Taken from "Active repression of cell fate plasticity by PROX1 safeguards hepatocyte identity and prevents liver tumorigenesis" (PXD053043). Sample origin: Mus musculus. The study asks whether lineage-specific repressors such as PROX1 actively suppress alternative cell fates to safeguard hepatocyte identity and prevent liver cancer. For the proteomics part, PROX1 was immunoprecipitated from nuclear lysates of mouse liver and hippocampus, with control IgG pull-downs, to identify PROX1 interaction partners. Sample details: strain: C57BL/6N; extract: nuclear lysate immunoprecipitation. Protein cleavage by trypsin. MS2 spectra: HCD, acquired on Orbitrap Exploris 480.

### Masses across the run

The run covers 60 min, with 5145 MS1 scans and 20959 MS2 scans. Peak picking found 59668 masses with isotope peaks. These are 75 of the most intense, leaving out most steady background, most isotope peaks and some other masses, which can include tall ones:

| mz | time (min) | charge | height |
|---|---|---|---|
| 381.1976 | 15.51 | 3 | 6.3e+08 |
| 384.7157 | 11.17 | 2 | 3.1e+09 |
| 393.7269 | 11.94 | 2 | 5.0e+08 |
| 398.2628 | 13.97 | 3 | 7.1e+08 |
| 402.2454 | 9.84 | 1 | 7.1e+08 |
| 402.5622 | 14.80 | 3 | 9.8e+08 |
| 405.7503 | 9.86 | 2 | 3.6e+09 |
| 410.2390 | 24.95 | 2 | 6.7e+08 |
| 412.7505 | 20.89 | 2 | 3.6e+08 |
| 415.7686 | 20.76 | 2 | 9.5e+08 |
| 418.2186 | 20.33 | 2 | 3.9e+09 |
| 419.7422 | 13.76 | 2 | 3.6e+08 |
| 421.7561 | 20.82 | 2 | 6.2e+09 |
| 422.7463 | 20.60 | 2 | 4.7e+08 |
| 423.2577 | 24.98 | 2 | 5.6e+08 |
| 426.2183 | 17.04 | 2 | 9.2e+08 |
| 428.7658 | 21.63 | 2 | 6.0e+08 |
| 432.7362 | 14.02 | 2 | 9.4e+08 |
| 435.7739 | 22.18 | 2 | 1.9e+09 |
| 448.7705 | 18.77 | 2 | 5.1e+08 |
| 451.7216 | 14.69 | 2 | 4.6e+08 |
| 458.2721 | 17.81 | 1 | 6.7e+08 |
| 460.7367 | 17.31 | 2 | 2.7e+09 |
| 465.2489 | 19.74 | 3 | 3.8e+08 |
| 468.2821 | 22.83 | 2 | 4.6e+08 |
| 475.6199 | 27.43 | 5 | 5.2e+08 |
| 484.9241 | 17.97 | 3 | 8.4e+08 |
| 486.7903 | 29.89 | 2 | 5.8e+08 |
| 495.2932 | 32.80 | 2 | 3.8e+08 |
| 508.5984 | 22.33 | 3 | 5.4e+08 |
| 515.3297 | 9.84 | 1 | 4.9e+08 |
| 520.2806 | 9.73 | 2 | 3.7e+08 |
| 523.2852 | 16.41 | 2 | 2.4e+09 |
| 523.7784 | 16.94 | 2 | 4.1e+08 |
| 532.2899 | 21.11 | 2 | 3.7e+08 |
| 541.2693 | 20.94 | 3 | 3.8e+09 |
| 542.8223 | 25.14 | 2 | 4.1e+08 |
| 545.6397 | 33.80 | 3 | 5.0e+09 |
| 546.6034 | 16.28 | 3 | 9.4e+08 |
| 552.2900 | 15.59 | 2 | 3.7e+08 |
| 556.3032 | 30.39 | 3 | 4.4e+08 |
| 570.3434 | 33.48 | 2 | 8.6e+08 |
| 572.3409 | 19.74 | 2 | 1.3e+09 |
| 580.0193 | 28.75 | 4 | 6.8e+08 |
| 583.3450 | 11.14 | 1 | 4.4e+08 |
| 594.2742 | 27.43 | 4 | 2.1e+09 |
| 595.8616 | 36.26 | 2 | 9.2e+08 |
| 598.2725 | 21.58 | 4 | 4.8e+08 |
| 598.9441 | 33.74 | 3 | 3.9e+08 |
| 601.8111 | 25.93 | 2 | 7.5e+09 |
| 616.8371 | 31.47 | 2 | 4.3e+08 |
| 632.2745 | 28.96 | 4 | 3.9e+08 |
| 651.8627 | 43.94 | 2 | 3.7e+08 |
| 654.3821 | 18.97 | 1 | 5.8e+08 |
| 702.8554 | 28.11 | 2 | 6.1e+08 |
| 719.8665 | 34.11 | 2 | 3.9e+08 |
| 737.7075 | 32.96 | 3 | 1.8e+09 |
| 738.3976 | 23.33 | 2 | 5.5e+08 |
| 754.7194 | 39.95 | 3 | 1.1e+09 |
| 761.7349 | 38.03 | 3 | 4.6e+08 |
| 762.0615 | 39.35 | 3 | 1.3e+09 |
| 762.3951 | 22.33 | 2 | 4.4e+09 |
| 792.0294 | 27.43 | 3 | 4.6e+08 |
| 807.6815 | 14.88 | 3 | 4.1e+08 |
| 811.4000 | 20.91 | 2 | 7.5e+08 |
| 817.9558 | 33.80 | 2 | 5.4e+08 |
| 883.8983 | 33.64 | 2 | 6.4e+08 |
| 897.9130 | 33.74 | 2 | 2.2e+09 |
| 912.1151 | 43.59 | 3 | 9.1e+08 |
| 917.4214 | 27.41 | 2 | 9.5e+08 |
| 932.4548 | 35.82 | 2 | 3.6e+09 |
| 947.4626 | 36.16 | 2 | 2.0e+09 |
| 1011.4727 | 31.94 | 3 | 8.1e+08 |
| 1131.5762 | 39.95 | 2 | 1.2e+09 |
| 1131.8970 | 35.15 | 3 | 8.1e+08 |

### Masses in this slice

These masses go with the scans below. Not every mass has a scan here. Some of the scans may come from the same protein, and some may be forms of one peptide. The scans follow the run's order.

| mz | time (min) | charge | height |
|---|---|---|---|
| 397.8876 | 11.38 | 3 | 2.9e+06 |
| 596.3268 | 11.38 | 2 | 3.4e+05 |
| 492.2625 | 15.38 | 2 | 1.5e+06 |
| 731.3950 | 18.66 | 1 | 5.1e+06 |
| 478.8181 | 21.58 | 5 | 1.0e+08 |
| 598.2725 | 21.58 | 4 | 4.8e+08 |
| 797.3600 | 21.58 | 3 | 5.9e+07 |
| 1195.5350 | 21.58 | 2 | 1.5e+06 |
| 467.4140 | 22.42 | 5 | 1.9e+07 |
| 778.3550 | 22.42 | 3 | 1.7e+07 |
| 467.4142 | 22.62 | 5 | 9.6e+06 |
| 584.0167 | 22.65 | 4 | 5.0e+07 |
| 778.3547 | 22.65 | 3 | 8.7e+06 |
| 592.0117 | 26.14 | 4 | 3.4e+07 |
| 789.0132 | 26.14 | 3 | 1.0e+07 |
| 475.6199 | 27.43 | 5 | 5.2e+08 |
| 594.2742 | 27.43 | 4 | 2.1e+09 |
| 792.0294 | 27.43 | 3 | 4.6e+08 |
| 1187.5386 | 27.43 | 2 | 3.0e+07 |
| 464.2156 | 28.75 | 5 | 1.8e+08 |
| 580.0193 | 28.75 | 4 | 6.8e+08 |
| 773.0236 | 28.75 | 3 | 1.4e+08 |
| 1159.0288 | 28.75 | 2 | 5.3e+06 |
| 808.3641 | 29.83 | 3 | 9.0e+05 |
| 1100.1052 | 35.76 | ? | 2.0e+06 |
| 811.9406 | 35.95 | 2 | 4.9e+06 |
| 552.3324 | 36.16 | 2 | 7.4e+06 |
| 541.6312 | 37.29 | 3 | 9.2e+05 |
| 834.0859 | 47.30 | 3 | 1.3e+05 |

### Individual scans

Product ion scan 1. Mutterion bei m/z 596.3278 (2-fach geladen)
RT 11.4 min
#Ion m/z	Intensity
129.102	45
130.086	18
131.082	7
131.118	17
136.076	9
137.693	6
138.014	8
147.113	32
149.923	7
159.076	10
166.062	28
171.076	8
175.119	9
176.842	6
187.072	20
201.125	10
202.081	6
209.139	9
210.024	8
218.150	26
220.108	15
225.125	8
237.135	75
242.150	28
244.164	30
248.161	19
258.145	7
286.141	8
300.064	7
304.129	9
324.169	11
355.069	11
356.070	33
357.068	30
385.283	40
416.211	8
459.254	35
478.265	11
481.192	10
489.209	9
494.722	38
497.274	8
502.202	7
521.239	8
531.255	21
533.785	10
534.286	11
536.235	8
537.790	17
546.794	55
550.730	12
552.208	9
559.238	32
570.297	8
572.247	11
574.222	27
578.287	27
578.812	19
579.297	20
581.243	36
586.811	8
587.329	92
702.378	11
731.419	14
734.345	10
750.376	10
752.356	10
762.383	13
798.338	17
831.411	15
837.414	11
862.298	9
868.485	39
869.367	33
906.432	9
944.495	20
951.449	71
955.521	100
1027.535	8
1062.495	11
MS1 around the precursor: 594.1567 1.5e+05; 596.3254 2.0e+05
Ranking:
#1 VHSHQIELTK (99%)
Fragment ions: 129.102: y_1-H2O; 130.086: y_1-NH3; 147.113: y_1; 209.139: a_2; 237.135: b_2; 248.161: y_2; 286.141: b_5-H2O++; 324.169: b_3; 416.211: b_7++; 478.265: y_8++; 537.790: y_9-H2O++; 546.794: y_9++; 587.329: precursor-H2O++; 831.411: b_7; 868.485: y_7; 944.495: b_8; 955.521: y_8; 1027.535: b_9-H2O

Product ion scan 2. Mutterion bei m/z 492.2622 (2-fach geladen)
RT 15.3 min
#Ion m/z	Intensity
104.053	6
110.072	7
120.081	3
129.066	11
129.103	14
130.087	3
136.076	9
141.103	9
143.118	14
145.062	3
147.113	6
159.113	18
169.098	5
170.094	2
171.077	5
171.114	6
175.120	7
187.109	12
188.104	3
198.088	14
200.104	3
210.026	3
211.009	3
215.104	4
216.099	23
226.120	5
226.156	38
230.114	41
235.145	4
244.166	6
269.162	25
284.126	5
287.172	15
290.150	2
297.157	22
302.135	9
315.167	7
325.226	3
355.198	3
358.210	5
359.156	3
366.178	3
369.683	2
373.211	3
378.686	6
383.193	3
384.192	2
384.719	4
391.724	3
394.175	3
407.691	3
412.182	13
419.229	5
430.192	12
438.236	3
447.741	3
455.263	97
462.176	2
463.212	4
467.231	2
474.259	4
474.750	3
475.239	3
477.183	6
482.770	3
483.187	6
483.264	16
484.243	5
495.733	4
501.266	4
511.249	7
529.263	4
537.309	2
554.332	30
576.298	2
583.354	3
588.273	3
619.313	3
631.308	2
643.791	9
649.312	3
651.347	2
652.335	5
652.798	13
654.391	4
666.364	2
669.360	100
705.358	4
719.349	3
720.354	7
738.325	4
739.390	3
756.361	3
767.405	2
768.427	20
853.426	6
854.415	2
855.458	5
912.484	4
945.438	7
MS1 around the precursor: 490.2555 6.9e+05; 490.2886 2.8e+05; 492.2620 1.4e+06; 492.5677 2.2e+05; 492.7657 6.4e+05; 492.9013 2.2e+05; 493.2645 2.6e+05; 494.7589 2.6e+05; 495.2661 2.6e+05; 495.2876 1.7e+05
Ranking:
#1 AGSVDVPKPN (99%)
Fragment ions: 129.066: b_2; 145.062: internal GS; 159.113: internal SV-CO; 169.098: internal SV-H2O; 187.109: internal SV; 188.104: a_3; 198.088: b_3-H2O; 215.104: internal VD; 216.099: b_3; 226.156: internal PK; 230.114: y_2; 284.126: internal SVD-H2O; 287.172: a_4; 297.157: b_4-H2O; 302.135: internal SVD; 315.167: b_4; 325.226: internal VPK; 358.210: y_3; 359.156: internal GSVD; 384.719: y_7++; 412.182: b_5-H2O; 419.229: y_8-H2O++; 430.192: b_5; 438.236: y_4-NH3; 447.741: y_9-H2O++; 455.263: y_4; 501.266: a_6; 511.249: b_6-H2O; 529.263: b_6; 537.309: y_5-NH3; 554.332: y_5; 651.347: y_6-H2O; 652.335: y_6-NH3; 669.360: y_6; 768.427: y_7; 855.458: y_8; 912.484: y_9

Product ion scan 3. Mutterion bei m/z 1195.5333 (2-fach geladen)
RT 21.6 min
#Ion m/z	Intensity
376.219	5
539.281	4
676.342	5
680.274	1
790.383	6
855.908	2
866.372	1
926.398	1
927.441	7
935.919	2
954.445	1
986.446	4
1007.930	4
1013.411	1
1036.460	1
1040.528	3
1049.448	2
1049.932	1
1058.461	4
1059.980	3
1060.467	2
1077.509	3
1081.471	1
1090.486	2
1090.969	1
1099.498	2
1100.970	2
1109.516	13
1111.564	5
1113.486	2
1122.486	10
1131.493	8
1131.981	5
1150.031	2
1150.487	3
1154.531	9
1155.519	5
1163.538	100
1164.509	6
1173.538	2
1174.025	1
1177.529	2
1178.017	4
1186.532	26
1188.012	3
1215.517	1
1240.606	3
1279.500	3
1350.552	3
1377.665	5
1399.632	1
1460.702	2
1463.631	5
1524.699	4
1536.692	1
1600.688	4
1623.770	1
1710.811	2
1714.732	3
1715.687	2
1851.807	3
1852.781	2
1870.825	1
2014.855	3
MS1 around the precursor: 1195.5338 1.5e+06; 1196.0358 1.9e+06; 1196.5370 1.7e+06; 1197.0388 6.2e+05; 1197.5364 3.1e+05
Ranking:
#1 GDVFTC[+57.0215]SVM[+15.9949]HEALHNHYTQK (99%)
Fragment ions: 376.219: y_3; 539.281: y_4; 676.342: y_5; 680.274: b_6; 790.383: y_6; 855.908: y_14++; 866.372: b_8; 926.398: b_16++; 927.441: y_7; 935.919: y_15++; 954.445: y_16-CH4SO++; 986.446: y_16++; 1007.930: b_17++; 1013.411: b_9; 1040.528: y_8; 1049.448: b_18-H2O++; 1049.932: b_18-NH3++; 1058.461: b_18++; 1059.980: y_17++; 1077.509: y_18-CH4SO++; 1109.516: y_18++; 1111.564: y_9; 1113.486: b_19-H2O++; 1122.486: b_19++; 1163.538: precursor-CH4SO++; 1186.532: precursor-H2O++; 1215.517: b_11-CH4SO; 1240.606: y_10; 1279.500: b_11; 1350.552: b_12; 1377.665: y_11; 1399.632: b_13-CH4SO; 1460.702: y_12-CH4SO; 1463.631: b_13; 1524.699: y_12; 1536.692: b_14-CH4SO; 1600.688: b_14; 1623.770: y_13; 1710.811: y_14; 1714.732: b_15; 1851.807: b_16; 1870.825: y_15; 2014.855: b_17

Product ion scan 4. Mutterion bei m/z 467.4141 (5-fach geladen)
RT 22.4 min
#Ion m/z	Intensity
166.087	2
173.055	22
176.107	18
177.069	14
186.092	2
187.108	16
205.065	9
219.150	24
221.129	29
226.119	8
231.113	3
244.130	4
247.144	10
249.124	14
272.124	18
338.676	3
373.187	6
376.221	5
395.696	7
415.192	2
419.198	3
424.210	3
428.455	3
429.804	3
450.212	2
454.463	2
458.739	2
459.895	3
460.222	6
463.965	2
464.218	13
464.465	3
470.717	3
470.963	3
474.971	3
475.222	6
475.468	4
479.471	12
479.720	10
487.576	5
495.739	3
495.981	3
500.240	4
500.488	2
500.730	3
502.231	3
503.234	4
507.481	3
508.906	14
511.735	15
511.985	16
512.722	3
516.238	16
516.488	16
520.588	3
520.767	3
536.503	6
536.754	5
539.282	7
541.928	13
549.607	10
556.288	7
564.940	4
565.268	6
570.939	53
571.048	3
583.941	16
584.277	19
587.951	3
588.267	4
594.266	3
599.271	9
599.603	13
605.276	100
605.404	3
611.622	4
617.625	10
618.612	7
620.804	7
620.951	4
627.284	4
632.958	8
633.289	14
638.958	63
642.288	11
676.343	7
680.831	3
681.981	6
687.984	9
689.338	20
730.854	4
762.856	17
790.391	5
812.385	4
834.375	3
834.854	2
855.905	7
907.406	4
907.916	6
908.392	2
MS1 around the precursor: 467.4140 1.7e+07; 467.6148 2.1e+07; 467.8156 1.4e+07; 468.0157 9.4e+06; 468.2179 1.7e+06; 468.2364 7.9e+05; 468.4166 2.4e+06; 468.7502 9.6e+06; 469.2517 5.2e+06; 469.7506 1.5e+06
Against scan 3, the neutral mass is about 57.02 Da lighter. The peaks in common include scan 3's y_3, y_4, y_5, y_6 and y_14++. Shifted by that mass, divided by the ion's charge: that scan's y_15++ to 907.406.
Ranking:
#1 GDVFTCSVM[+15.9949]HEALHNHYTQK (99%)
Fragment ions: 173.055: b_2; 177.069: internal TC-CO; 187.108: internal SV; 205.065: internal TC; 219.150: internal VF-CO; 221.129: internal FT-CO; 226.119: y_5+++; 231.113: internal FT-H2O; 244.130: a_3; 247.144: internal VF; 249.124: internal FT; 272.124: b_3; 338.676: y_5++; 376.221: y_3; 395.696: y_6++; 419.198: b_4; 459.895: y_11+++; 502.231: b_5-H2O; 508.906: y_12+++; 520.767: y_8++; 539.282: y_4; 541.928: y_13+++; 556.288: y_9++; 570.939: y_14+++; 605.276: y_15+++; 620.804: y_10++; 638.958: y_16+++; 676.343: y_5; 680.831: y_11-NH3++; 687.984: y_17+++; 689.338: y_11++; 730.854: y_12-CH4SO++; 762.856: y_12++; 790.391: y_6; 812.385: y_13++; 855.905: y_14++; 907.406: y_15++; 907.916: y_15++ isotope

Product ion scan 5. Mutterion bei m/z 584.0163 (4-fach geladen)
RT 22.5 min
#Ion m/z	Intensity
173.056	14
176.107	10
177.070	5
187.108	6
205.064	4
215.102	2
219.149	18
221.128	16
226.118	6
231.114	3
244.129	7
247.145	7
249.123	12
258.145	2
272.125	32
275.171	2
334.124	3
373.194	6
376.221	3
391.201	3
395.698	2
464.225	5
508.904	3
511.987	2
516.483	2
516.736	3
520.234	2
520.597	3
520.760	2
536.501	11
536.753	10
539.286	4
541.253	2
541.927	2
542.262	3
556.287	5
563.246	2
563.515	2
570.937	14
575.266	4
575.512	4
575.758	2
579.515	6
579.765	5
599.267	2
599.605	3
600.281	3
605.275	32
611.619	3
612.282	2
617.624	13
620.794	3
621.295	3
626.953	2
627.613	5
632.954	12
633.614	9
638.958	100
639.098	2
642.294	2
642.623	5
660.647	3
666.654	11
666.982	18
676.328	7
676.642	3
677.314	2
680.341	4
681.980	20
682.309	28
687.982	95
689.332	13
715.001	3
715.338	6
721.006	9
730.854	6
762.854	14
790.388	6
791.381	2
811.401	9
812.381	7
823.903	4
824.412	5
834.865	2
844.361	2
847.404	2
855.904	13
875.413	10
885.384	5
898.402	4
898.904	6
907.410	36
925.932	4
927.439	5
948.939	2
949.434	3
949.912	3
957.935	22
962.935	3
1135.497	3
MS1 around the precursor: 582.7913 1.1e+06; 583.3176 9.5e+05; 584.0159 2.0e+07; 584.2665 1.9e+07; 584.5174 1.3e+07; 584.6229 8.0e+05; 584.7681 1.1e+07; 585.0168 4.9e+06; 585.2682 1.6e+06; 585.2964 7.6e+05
Same neutral mass as scan 4, at another charge and at about the same time. Shared peaks include that scan's y_13++, y_13+++, y_14++, y_14+++, y_15++, y_15+++, y_16+++ and y_17+++.
Ranking:
#1 GDVFTCSVM[+15.9949]HEALHNHYTQK (99%)
Fragment ions: 173.056: b_2; 177.070: internal TC-CO; 187.108: internal SV; 205.064: internal TC; 215.102: internal DV; 219.149: internal VF-CO; 221.128: internal FT-CO; 226.118: y_5+++; 231.114: internal FT-H2O; 244.129: a_3; 247.145: internal VF; 249.123: internal FT; 258.145: y_2-NH3; 272.125: b_3; 275.171: y_2; 376.221: y_3; 395.698: y_6++; 464.225: y_7++; 508.904: y_12+++; 520.234: b_5; 520.760: y_8++; 539.286: y_4; 541.927: y_13+++; 542.262: y_13+++ isotope; 556.287: y_9++; 570.937: y_14+++; 579.515: precursor-H2O++++; 579.765: precursor-NH3++++; 605.275: y_15+++; 638.958: y_16+++; 680.341: y_11-H2O++; 687.982: y_17+++; 689.332: y_11++; 721.006: y_18+++; 730.854: y_12-CH4SO++; 762.854: y_12++; 790.388: y_6; 812.381: y_13++; 823.903: y_14-CH4SO++; 847.404: y_14-NH3++; 855.904: y_14++; 875.413: y_15-CH4SO++; 898.402: y_15-H2O++; 898.904: y_15-NH3++; 907.410: y_15++; 925.932: y_16-CH4SO++; 927.439: y_7; 948.939: y_16-H2O++; 949.434: y_16-NH3++; 957.935: y_16++

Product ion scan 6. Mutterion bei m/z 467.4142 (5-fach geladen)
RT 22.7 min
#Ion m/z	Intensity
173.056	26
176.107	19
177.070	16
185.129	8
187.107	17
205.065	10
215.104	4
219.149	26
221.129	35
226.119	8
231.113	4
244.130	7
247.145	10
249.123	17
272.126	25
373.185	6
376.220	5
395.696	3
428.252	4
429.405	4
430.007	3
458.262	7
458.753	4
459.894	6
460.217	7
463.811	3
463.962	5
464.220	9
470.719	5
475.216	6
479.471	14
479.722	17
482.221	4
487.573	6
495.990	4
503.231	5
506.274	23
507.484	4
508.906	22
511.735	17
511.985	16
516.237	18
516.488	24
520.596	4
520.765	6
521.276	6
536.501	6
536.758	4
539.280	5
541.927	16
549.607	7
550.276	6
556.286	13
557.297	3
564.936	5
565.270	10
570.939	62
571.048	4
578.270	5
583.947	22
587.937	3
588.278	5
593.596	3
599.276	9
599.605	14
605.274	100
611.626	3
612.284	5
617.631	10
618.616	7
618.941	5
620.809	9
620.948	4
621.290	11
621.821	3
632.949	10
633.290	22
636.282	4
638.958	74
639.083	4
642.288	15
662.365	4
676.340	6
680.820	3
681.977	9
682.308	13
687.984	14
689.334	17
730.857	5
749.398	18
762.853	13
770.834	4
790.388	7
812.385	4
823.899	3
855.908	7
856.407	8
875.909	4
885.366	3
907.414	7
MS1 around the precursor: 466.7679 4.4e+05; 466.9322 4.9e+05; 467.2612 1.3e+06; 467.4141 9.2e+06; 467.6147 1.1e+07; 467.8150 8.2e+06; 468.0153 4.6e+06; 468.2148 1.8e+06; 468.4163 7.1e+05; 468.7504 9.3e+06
Same precursor as scan 4 and at about the same time. Shared peaks include scan 4's y_13++, y_13+++, y_14++, y_14+++, y_15++, y_15+++, y_16+++ and y_17+++.
Ranking:
#1 GDVFTCSVM[+15.9949]HEALHNHYTQK (99%)
Fragment ions: 173.056: b_2; 177.070: internal TC-CO; 185.129: internal AL; 187.107: internal SV; 205.065: internal TC; 215.104: internal DV; 219.149: internal VF-CO; 221.129: internal FT-CO; 226.119: y_5+++; 231.113: internal FT-H2O; 244.130: a_3; 247.145: internal VF; 249.123: internal FT; 272.126: b_3; 376.220: y_3; 395.696: y_6++; 459.894: y_11+++; 463.811: precursor-H2O^5; 464.220: y_7++; 508.906: y_12+++; 520.765: y_8++; 521.276: y_4-H2O; 539.280: y_4; 541.927: y_13+++; 556.286: y_9++; 570.939: y_14+++; 605.274: y_15+++; 612.284: y_10-NH3++; 620.809: y_10++; 638.958: y_16+++; 676.340: y_5; 680.820: y_11-NH3++; 687.984: y_17+++; 689.334: y_11++; 730.857: y_12-CH4SO++; 762.853: y_12++; 790.388: y_6; 812.385: y_13++; 855.908: y_14++; 856.407: y_14++ isotope; 907.414: y_15++

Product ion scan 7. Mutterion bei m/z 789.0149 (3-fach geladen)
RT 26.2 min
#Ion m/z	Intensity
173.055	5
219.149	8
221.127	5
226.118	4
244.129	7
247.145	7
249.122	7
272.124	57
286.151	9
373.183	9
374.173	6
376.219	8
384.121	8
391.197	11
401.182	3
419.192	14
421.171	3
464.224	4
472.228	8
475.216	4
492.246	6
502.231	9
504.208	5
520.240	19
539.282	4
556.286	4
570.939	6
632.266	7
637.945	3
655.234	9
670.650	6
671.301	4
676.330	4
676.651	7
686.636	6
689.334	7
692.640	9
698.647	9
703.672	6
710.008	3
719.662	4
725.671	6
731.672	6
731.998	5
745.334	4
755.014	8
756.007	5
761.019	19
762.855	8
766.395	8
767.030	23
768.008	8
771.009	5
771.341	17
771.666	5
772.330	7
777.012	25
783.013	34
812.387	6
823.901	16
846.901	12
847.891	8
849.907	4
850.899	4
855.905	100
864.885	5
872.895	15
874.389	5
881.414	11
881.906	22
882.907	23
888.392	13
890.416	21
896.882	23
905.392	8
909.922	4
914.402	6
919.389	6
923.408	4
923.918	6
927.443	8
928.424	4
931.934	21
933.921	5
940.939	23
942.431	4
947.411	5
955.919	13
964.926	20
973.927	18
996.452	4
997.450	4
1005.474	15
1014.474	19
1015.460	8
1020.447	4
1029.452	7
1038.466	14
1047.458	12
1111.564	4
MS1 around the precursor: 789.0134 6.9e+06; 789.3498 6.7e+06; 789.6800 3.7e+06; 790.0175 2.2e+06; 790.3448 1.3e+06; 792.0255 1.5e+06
Compared with scan 3, this peptide measures about 25.03 Da lighter. Shared peaks include that scan's y_3, y_4, y_7 and y_9. Moved by the same mass, divided by the ion's charge: scan 3's y_15++ to 923.408, y_16++ to 973.927, y_17++ to 1047.458.
Ranking:
#1 GDVFTC[+47.9847]SVMHEALHNHYTQK (85%)
#2 something unlisted (15%)
Fragment ions: 173.055: b_2; 244.129: a_3; 272.124: b_3; 376.219: y_3; 391.197: a_4; 401.182: b_4-H2O; 419.192: b_4; 464.224: y_7++; 492.246: a_5; 502.231: b_5-H2O; 520.240: b_5; 539.282: y_4; 556.286: y_9++; 689.334: y_11++; 698.647: y_17+++; 783.013: precursor-H2O+++; 914.402: y_15-H2O++; 923.408: y_15++; 923.918: y_15++ isotope; 927.443: y_7; 964.926: y_16-H2O++; 973.927: y_16++; 1038.466: y_17-H2O++; 1047.458: y_17++; 1111.564: y_9

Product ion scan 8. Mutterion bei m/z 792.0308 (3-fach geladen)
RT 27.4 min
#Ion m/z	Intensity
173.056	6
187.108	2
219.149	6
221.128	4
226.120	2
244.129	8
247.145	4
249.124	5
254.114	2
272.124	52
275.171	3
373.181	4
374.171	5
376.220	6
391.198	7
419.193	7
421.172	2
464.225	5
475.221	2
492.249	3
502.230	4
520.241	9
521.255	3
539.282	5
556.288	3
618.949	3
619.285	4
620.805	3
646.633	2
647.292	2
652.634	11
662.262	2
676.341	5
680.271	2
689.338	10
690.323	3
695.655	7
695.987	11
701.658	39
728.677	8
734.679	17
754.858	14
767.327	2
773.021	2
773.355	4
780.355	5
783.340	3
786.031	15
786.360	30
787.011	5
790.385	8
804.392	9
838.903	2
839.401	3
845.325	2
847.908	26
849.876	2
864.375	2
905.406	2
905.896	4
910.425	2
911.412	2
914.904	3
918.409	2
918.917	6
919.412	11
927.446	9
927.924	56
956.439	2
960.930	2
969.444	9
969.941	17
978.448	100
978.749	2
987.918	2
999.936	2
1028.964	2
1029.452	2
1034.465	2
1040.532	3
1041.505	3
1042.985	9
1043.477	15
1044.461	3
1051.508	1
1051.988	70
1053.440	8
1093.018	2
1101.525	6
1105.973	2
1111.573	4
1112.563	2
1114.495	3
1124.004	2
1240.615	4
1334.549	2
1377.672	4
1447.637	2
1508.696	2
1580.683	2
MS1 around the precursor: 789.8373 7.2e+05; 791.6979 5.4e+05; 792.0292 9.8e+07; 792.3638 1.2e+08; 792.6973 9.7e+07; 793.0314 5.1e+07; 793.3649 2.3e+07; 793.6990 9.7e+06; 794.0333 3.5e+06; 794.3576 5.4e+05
Compared with scan 7, this peptide measures about 9.05 Da heavier. Recurring here: that scan's b_5, y_3, y_4, y_7, y_7++, y_9, y_9++ and y_11++. Moved by the same mass, divided by the ion's charge: that scan's y_15++ to 927.924, y_16++ to 978.448, y_17++ to 1051.988, y_17+++ to 701.658.
Ranking:
#1 GDVFTC[+57.0215]SVMHEALHNHYTQK (99%)
Fragment ions: 173.056: b_2; 187.108: internal SV; 219.149: internal VF-CO; 221.128: internal FT-CO; 244.129: a_3; 247.145: internal VF; 249.124: internal FT; 254.114: b_3-H2O; 272.124: b_3; 275.171: y_2; 376.220: y_3; 391.198: a_4; 419.193: b_4; 464.225: y_7++; 492.249: a_5; 502.230: b_5-H2O; 520.241: b_5; 539.282: y_4; 556.288: y_9++; 620.805: y_10++; 662.262: b_6-H2O; 676.341: y_5; 680.271: b_6; 689.338: y_11++; 701.658: y_17+++; 734.679: y_18+++; 754.858: y_12++; 773.021: y_19+++; 773.355: y_6-NH3; 786.031: precursor-H2O+++; 786.360: precursor-NH3+++; 790.385: y_6; 804.392: y_13++; 838.903: y_14-H2O++; 839.401: y_14-NH3++; 847.908: y_14++; 849.876: b_15++; 910.425: y_7-NH3; 918.409: b_16++; 918.917: y_15-H2O++; 919.412: y_15-NH3++; 927.446: y_7; 927.924: y_15++; 969.444: y_16-H2O++; 969.941: y_16-NH3++; 978.448: y_16++; 999.936: b_17++; 1040.532: y_8; 1042.985: y_17-H2O++; 1043.477: y_17-NH3++; 1051.988: y_17++; 1101.525: y_18++; 1105.973: b_19-NH3++; 1111.573: y_9; 1114.495: b_19++; 1240.615: y_10; 1334.549: b_12; 1377.672: y_11; 1447.637: b_13; 1508.696: y_12

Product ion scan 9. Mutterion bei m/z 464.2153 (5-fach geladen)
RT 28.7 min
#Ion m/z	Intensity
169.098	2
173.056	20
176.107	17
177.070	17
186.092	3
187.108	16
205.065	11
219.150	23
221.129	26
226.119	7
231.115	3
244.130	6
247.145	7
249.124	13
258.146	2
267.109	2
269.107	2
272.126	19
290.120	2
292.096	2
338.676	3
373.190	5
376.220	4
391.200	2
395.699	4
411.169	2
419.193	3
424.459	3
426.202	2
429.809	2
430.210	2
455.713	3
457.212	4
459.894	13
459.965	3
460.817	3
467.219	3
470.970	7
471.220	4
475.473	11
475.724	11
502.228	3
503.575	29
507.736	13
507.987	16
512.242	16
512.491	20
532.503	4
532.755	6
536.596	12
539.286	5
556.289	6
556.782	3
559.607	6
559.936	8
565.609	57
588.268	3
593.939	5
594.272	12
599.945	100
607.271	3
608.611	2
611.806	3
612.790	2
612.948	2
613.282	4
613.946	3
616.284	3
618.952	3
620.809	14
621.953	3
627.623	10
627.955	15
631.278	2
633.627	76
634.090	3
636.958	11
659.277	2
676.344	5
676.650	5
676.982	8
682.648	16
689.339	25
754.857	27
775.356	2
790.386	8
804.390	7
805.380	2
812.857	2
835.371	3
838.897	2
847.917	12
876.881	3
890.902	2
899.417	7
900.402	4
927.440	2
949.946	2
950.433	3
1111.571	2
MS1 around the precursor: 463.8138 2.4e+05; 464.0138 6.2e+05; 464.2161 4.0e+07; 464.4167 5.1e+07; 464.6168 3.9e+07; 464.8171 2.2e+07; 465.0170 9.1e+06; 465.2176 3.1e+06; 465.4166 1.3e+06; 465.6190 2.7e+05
Relative to scan 8, this peptide measures about 57.03 Da lighter. Shared peaks include that scan's y_7, y_9, y_9++, y_10++, y_11++, y_12++, y_13++ and y_14++. Shifted by that mass, divided by the ion's charge: that scan's y_15++ to 899.417, y_16++ to 949.946, y_17+++ to 682.648.
Ranking:
#1 GDVFTCSVMHEALHNHYTQK (99%)
Fragment ions: 169.098: internal SV-H2O; 173.056: b_2; 177.070: internal TC-CO; 187.108: internal SV; 205.065: internal TC; 219.150: internal VF-CO; 221.129: internal FT-CO; 226.119: y_5+++; 231.115: internal VM; 244.130: a_3; 247.145: internal VF; 249.124: internal FT; 258.146: y_2-NH3; 267.109: internal HE; 269.107: internal MH; 272.126: b_3; 290.120: internal CSV; 292.096: internal TCS; 338.676: y_5++; 376.220: y_3; 391.200: a_4; 395.699: y_6++; 419.193: b_4; 429.809: y_18^5; 455.713: y_7-NH3++; 459.894: y_11+++; 460.817: precursor-NH3^5; 502.228: b_5-H2O; 503.575: y_12+++; 536.596: y_13+++; 539.286: y_4; 556.289: y_9++; 565.609: y_14+++; 599.945: y_15+++; 611.806: y_10-H2O++; 620.809: y_10++; 633.627: y_16+++; 676.344: y_5; 682.648: y_17+++; 689.339: y_11++; 754.857: y_12++; 790.386: y_6; 804.390: y_13++; 812.857: b_15-NH3++; 838.897: y_14-H2O++; 847.917: y_14++; 890.902: y_15-NH3++; 899.417: y_15++; 927.440: y_7; 949.946: y_16++; 1111.571: y_9

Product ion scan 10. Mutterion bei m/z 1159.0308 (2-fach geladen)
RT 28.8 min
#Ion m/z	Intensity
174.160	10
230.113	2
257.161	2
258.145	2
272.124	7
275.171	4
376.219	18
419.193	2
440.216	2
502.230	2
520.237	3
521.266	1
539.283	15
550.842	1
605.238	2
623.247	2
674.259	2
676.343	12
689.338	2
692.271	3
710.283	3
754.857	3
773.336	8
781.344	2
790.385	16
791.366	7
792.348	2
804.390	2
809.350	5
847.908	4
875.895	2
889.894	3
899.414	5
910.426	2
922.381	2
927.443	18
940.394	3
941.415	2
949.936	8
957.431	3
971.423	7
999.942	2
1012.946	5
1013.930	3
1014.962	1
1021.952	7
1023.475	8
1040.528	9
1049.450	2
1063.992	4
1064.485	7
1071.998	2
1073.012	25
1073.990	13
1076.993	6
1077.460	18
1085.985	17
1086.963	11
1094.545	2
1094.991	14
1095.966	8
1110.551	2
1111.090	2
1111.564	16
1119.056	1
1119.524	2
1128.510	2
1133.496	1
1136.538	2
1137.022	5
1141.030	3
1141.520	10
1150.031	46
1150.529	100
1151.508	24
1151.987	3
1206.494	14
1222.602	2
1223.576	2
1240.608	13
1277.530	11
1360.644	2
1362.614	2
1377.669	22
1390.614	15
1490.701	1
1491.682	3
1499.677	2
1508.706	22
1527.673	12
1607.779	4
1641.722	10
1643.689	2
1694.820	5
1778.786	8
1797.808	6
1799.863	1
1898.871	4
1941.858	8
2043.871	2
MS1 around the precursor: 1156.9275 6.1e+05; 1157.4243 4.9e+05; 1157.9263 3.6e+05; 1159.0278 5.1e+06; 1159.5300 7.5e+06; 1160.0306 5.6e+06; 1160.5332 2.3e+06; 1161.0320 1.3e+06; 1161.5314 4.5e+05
The same neutral mass as scan 9, in a different charge state and at about the same time. Shared peaks include scan 9's y_7, y_9, y_11++, y_12++, y_13++, y_14++, y_15++ and y_16++.
Ranking:
#1 GDVFTCSVMHEALHNHYTQK (99%)
Fragment ions: 230.113: internal TQ; 257.161: y_2-H2O; 258.145: y_2-NH3; 272.124: b_3; 275.171: y_2; 376.219: y_3; 419.193: b_4; 502.230: b_5-H2O; 520.237: b_5; 539.283: y_4; 605.238: b_6-H2O; 623.247: b_6; 676.343: y_5; 689.338: y_11++; 692.271: b_7-H2O; 710.283: b_7; 754.857: y_12++; 790.385: y_6; 804.390: y_13++; 809.350: b_8; 847.908: y_14++; 889.894: b_16++; 899.414: y_15++; 910.426: y_7-NH3; 922.381: b_9-H2O; 927.443: y_7; 940.394: b_9; 941.415: y_16-NH3++; 949.936: y_16++; 971.423: b_17++; 1012.946: b_18-H2O++; 1014.962: y_17-NH3++; 1021.952: b_18++; 1023.475: y_17++; 1040.528: y_8; 1049.450: a_10; 1063.992: y_18-H2O++; 1064.485: y_18-NH3++; 1073.012: y_18++; 1077.460: b_10; 1085.985: b_19++; 1094.545: y_9-NH3; 1111.564: y_9; 1150.031: precursor-H2O++; 1150.529: precursor-H2O++ isotope; 1206.494: b_11; 1222.602: y_10-H2O; 1223.576: y_10-NH3; 1240.608: y_10; 1277.530: b_12; 1360.644: y_11-NH3; 1362.614: a_13; 1377.669: y_11; 1390.614: b_13; 1490.701: y_12-H2O; 1491.682: y_12-NH3; 1499.677: a_14; 1508.706: y_12; 1527.673: b_14; 1607.779: y_13; 1641.722: b_15; 1694.820: y_14; 1778.786: b_16; 1797.808: y_15; 1898.871: y_16

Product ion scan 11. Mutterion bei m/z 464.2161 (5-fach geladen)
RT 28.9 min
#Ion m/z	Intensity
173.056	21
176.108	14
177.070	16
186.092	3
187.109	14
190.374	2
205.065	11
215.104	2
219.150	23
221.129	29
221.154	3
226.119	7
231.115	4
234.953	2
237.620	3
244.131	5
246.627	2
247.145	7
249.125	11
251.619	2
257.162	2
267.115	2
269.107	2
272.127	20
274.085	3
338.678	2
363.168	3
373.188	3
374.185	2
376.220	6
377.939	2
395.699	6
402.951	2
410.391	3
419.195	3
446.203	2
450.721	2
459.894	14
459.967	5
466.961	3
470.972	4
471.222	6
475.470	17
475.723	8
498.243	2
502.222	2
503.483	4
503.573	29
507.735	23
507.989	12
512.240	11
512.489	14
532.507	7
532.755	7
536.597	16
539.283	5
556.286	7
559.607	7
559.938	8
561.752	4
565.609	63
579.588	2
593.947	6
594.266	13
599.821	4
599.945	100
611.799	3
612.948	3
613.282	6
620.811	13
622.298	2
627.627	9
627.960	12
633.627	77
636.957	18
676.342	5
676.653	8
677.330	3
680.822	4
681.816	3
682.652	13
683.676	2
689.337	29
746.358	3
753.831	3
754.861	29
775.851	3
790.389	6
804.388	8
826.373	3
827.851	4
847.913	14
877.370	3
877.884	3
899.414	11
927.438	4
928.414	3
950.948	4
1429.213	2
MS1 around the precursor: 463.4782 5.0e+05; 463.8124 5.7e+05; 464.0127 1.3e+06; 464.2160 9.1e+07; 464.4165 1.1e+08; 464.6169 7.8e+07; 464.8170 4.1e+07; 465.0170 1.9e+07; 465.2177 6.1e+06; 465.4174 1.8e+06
The same neutral mass as scan 10, at another charge and at about the same time. Shared peaks include that scan's y_5, y_6, y_7, y_11++, y_12++, y_13++, y_14++ and y_15++.
Ranking:
#1 GDVFTCSVMHEALHNHYTQK (99%)
Fragment ions: 173.056: b_2; 177.070: internal TC-CO; 187.109: internal SV; 205.065: internal TC; 215.104: internal DV; 219.150: internal VF-CO; 221.129: internal FT-CO; 226.119: y_5+++; 231.115: internal VM; 244.131: a_3; 247.145: internal VF; 249.125: internal FT; 257.162: y_2-H2O; 269.107: internal MH; 272.127: b_3; 338.678: y_5++; 376.220: y_3; 395.699: y_6++; 419.195: b_4; 459.894: y_11+++; 503.573: y_12+++; 536.597: y_13+++; 539.283: y_4; 556.286: y_9++; 565.609: y_14+++; 599.945: y_15+++; 611.799: y_10-H2O++; 620.811: y_10++; 633.627: y_16+++; 676.342: y_5; 680.822: y_11-NH3++; 682.652: y_17+++; 689.337: y_11++; 754.861: y_12++; 790.389: y_6; 804.388: y_13++; 847.913: y_14++; 899.414: y_15++; 927.438: y_7

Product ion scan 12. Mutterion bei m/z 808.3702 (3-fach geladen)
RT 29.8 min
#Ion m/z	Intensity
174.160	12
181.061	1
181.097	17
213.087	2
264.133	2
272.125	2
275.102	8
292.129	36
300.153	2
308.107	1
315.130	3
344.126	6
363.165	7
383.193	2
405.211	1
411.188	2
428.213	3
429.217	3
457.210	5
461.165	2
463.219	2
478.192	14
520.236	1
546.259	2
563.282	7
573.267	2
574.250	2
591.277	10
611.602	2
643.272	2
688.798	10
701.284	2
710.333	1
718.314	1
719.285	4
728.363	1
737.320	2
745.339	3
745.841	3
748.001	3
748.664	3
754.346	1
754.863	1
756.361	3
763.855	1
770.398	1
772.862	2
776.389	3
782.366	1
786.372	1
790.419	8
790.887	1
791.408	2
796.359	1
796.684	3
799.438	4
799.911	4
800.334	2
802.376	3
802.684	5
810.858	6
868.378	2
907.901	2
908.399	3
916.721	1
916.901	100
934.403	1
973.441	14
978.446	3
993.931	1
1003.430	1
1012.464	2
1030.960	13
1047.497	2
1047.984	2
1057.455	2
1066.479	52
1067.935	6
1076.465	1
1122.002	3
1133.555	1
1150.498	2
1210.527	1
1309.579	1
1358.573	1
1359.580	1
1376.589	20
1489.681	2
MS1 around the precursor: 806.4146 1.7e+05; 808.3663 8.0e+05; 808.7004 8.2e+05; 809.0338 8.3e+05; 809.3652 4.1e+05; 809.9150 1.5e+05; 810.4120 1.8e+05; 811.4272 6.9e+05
Ranking:
#1 YQADIPDMLPEGDSDEREQSK (90%)
Fragment ions: 213.087: internal PD; 264.133: a_2; 275.102: b_2-NH3; 292.129: b_2; 300.153: internal ADI; 315.130: internal QAD; 344.126: internal PDM; 363.165: b_3; 428.213: internal QADI; 457.210: internal IPDM; 461.165: b_4-NH3; 478.192: b_4; 563.282: a_5; 573.267: b_5-H2O; 574.250: b_5-NH3; 591.277: b_5; 688.798: y_12++; 745.339: y_13++; 745.841: y_13++ isotope; 776.389: y_6; 802.684: precursor-NH3+++; 810.858: y_14++; 868.378: y_15++; 907.901: y_16-H2O++; 908.399: y_16-NH3++; 916.901: y_16++; 934.403: b_8; 973.441: y_17++; 978.446: y_8; 1030.960: y_18++; 1057.455: y_19-H2O++; 1066.479: y_19++; 1122.002: y_20-NH3++; 1150.498: y_10; 1358.573: y_12-H2O; 1359.580: y_12-NH3; 1376.589: y_12; 1489.681: y_13

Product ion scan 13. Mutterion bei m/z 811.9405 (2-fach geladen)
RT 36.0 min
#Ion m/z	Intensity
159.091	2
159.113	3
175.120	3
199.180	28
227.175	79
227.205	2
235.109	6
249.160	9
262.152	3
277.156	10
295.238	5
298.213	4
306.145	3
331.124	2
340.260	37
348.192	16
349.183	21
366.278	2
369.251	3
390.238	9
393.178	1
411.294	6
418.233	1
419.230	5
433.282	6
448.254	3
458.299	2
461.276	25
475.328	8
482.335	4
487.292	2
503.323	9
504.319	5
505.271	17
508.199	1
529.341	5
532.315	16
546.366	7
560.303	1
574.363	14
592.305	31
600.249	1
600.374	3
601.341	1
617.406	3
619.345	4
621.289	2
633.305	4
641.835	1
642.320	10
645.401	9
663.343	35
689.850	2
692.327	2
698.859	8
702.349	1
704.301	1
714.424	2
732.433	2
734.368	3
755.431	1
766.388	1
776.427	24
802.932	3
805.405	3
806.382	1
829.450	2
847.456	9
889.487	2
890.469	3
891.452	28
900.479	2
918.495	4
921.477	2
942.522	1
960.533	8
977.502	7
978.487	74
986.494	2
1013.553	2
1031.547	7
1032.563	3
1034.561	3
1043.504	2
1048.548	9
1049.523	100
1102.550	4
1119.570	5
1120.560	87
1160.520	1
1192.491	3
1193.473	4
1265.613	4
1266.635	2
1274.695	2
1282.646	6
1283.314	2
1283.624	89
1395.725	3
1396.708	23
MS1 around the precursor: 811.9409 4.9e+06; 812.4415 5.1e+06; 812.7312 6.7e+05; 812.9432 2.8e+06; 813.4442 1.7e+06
Ranking:
#1 LLIYAASDLASGVSSR (75%)
#2 something unlisted (25%)
Fragment ions: 175.120: y_1; 199.180: a_2; 227.175: b_2; 235.109: internal YA; 249.160: internal IY-CO; 262.152: y_2; 277.156: internal IY; 306.145: internal YAA; 340.260: b_3; 348.192: internal IYA; 349.183: y_3; 390.238: internal LIY; 393.178: internal YAAS; 419.230: internal IYAA; 448.254: y_4; 461.276: internal LIYA; 475.328: a_4; 503.323: b_4; 505.271: y_5; 546.366: a_5; 574.363: b_5; 592.305: y_6; 617.406: a_6; 633.305: y_13-H2O++; 642.320: y_13++; 645.401: b_6; 663.343: y_7; 689.850: y_14-H2O++; 698.859: y_14++; 714.424: b_7-H2O; 732.433: b_7; 776.427: y_8; 802.932: precursor-H2O++; 829.450: b_8-H2O; 847.456: b_8; 891.452: y_9; 942.522: b_9-H2O; 960.533: b_9; 978.487: y_10; 1049.523: y_11; 1102.550: y_12-H2O; 1120.560: y_12; 1265.613: y_13-H2O; 1274.695: b_13; 1283.624: y_13; 1396.708: y_14

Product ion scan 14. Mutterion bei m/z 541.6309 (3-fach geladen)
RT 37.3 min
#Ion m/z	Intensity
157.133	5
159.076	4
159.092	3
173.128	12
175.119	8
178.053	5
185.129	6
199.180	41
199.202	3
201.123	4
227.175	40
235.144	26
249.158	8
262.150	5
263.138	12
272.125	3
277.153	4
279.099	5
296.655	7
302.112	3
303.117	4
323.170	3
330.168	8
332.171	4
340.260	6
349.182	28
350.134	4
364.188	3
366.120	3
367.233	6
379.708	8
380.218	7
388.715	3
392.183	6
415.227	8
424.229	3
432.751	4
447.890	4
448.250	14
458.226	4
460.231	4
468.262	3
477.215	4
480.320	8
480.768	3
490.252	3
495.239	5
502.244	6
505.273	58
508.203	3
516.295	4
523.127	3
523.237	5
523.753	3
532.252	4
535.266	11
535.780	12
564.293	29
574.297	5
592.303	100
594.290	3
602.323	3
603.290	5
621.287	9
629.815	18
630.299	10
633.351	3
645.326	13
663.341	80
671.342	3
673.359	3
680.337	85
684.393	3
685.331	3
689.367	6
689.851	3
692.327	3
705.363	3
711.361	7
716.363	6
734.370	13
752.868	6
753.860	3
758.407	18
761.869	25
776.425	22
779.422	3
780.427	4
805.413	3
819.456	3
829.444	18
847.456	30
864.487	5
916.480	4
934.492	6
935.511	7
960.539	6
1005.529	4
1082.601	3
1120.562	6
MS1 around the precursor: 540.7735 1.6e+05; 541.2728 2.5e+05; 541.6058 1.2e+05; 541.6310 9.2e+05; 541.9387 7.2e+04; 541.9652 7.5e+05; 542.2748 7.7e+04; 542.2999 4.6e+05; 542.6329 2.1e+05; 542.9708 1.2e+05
Ranking:
#1 LLIYAASDLASGVSSR (75%)
#2 something unlisted (25%)
Fragment ions: 157.133: internal LA-CO; 159.076: internal AS; 175.119: y_1; 185.129: internal LA; 199.180: a_2; 227.175: b_2; 249.158: internal IY-CO; 262.150: y_2; 277.153: internal IY; 296.655: y_6++; 323.170: y_7-H2O++; 332.171: y_7++; 340.260: b_3; 349.182: y_3; 379.708: y_8-H2O++; 388.715: y_8++; 448.250: y_4; 505.273: y_5; 574.297: y_6-H2O; 592.303: y_6; 645.326: y_7-H2O; 663.341: y_7; 689.851: y_14-H2O++; 758.407: y_8-H2O; 776.425: y_8; 819.456: a_8; 829.444: b_8-H2O; 847.456: b_8; 960.539: b_9; 1120.562: y_12

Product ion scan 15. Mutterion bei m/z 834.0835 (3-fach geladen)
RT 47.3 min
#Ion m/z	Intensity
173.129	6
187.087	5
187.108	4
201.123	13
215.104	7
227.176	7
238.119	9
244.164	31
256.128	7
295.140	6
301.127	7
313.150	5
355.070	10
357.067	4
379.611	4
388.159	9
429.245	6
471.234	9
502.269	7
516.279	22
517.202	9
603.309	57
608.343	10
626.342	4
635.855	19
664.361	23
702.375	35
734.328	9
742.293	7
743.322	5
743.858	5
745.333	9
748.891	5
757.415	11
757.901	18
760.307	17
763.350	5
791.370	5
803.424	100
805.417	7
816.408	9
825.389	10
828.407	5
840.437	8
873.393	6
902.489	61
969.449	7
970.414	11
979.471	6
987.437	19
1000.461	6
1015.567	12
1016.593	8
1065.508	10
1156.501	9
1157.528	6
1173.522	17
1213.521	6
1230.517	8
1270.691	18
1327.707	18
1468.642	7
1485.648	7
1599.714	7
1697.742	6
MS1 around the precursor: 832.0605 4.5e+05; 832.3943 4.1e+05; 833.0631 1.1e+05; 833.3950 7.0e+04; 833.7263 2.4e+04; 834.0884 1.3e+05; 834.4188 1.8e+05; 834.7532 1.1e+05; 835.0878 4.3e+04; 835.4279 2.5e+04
Ranking: not identified

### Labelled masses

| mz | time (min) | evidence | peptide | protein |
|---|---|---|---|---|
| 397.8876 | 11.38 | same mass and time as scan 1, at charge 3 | VHSHQIELTK | Atp11c |
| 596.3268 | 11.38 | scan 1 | VHSHQIELTK | Atp11c |
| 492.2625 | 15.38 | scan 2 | AGSVDVPKPN | Nop2 |
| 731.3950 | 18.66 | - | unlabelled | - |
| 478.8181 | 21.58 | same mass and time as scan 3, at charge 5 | GDVFTC[+57.0215]SVM[+15.9949]HEALHNHYTQK | - |
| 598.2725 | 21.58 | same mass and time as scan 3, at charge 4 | GDVFTC[+57.0215]SVM[+15.9949]HEALHNHYTQK | - |
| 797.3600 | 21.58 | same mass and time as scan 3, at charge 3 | GDVFTC[+57.0215]SVM[+15.9949]HEALHNHYTQK | - |
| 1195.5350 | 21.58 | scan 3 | GDVFTC[+57.0215]SVM[+15.9949]HEALHNHYTQK | - |
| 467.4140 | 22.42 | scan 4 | GDVFTCSVM[+15.9949]HEALHNHYTQK | - |
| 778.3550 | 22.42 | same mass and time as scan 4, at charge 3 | GDVFTCSVM[+15.9949]HEALHNHYTQK | - |
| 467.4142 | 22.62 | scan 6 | GDVFTCSVM[+15.9949]HEALHNHYTQK | - |
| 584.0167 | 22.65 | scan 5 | GDVFTCSVM[+15.9949]HEALHNHYTQK | - |
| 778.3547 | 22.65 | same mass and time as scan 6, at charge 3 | GDVFTCSVM[+15.9949]HEALHNHYTQK | - |
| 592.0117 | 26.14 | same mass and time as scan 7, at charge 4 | GDVFTC[+47.9847]SVMHEALHNHYTQK | - |
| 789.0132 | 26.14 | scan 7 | GDVFTC[+47.9847]SVMHEALHNHYTQK | - |
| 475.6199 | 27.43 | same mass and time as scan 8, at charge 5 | GDVFTC[+57.0215]SVMHEALHNHYTQK | - |
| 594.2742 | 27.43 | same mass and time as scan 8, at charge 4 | GDVFTC[+57.0215]SVMHEALHNHYTQK | - |
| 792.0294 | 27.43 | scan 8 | GDVFTC[+57.0215]SVMHEALHNHYTQK | - |
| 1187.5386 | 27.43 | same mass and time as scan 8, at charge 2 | GDVFTC[+57.0215]SVMHEALHNHYTQK | - |
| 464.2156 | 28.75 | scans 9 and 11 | GDVFTCSVMHEALHNHYTQK | - |
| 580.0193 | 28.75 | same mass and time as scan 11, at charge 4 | GDVFTCSVMHEALHNHYTQK | - |
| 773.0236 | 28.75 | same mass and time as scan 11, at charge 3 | GDVFTCSVMHEALHNHYTQK | - |
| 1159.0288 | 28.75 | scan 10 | GDVFTCSVMHEALHNHYTQK | - |
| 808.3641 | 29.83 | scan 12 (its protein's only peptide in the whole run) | YQADIPDMLPEGDSDEREQSK | Mta3 (rests on one peptide) |
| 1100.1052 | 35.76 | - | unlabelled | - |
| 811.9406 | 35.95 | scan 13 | LLIYAASDLASGVSSR (uncertain) | - |
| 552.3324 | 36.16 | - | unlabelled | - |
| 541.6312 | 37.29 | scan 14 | LLIYAASDLASGVSSR (uncertain) | - |
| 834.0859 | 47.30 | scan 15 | unlabelled | - |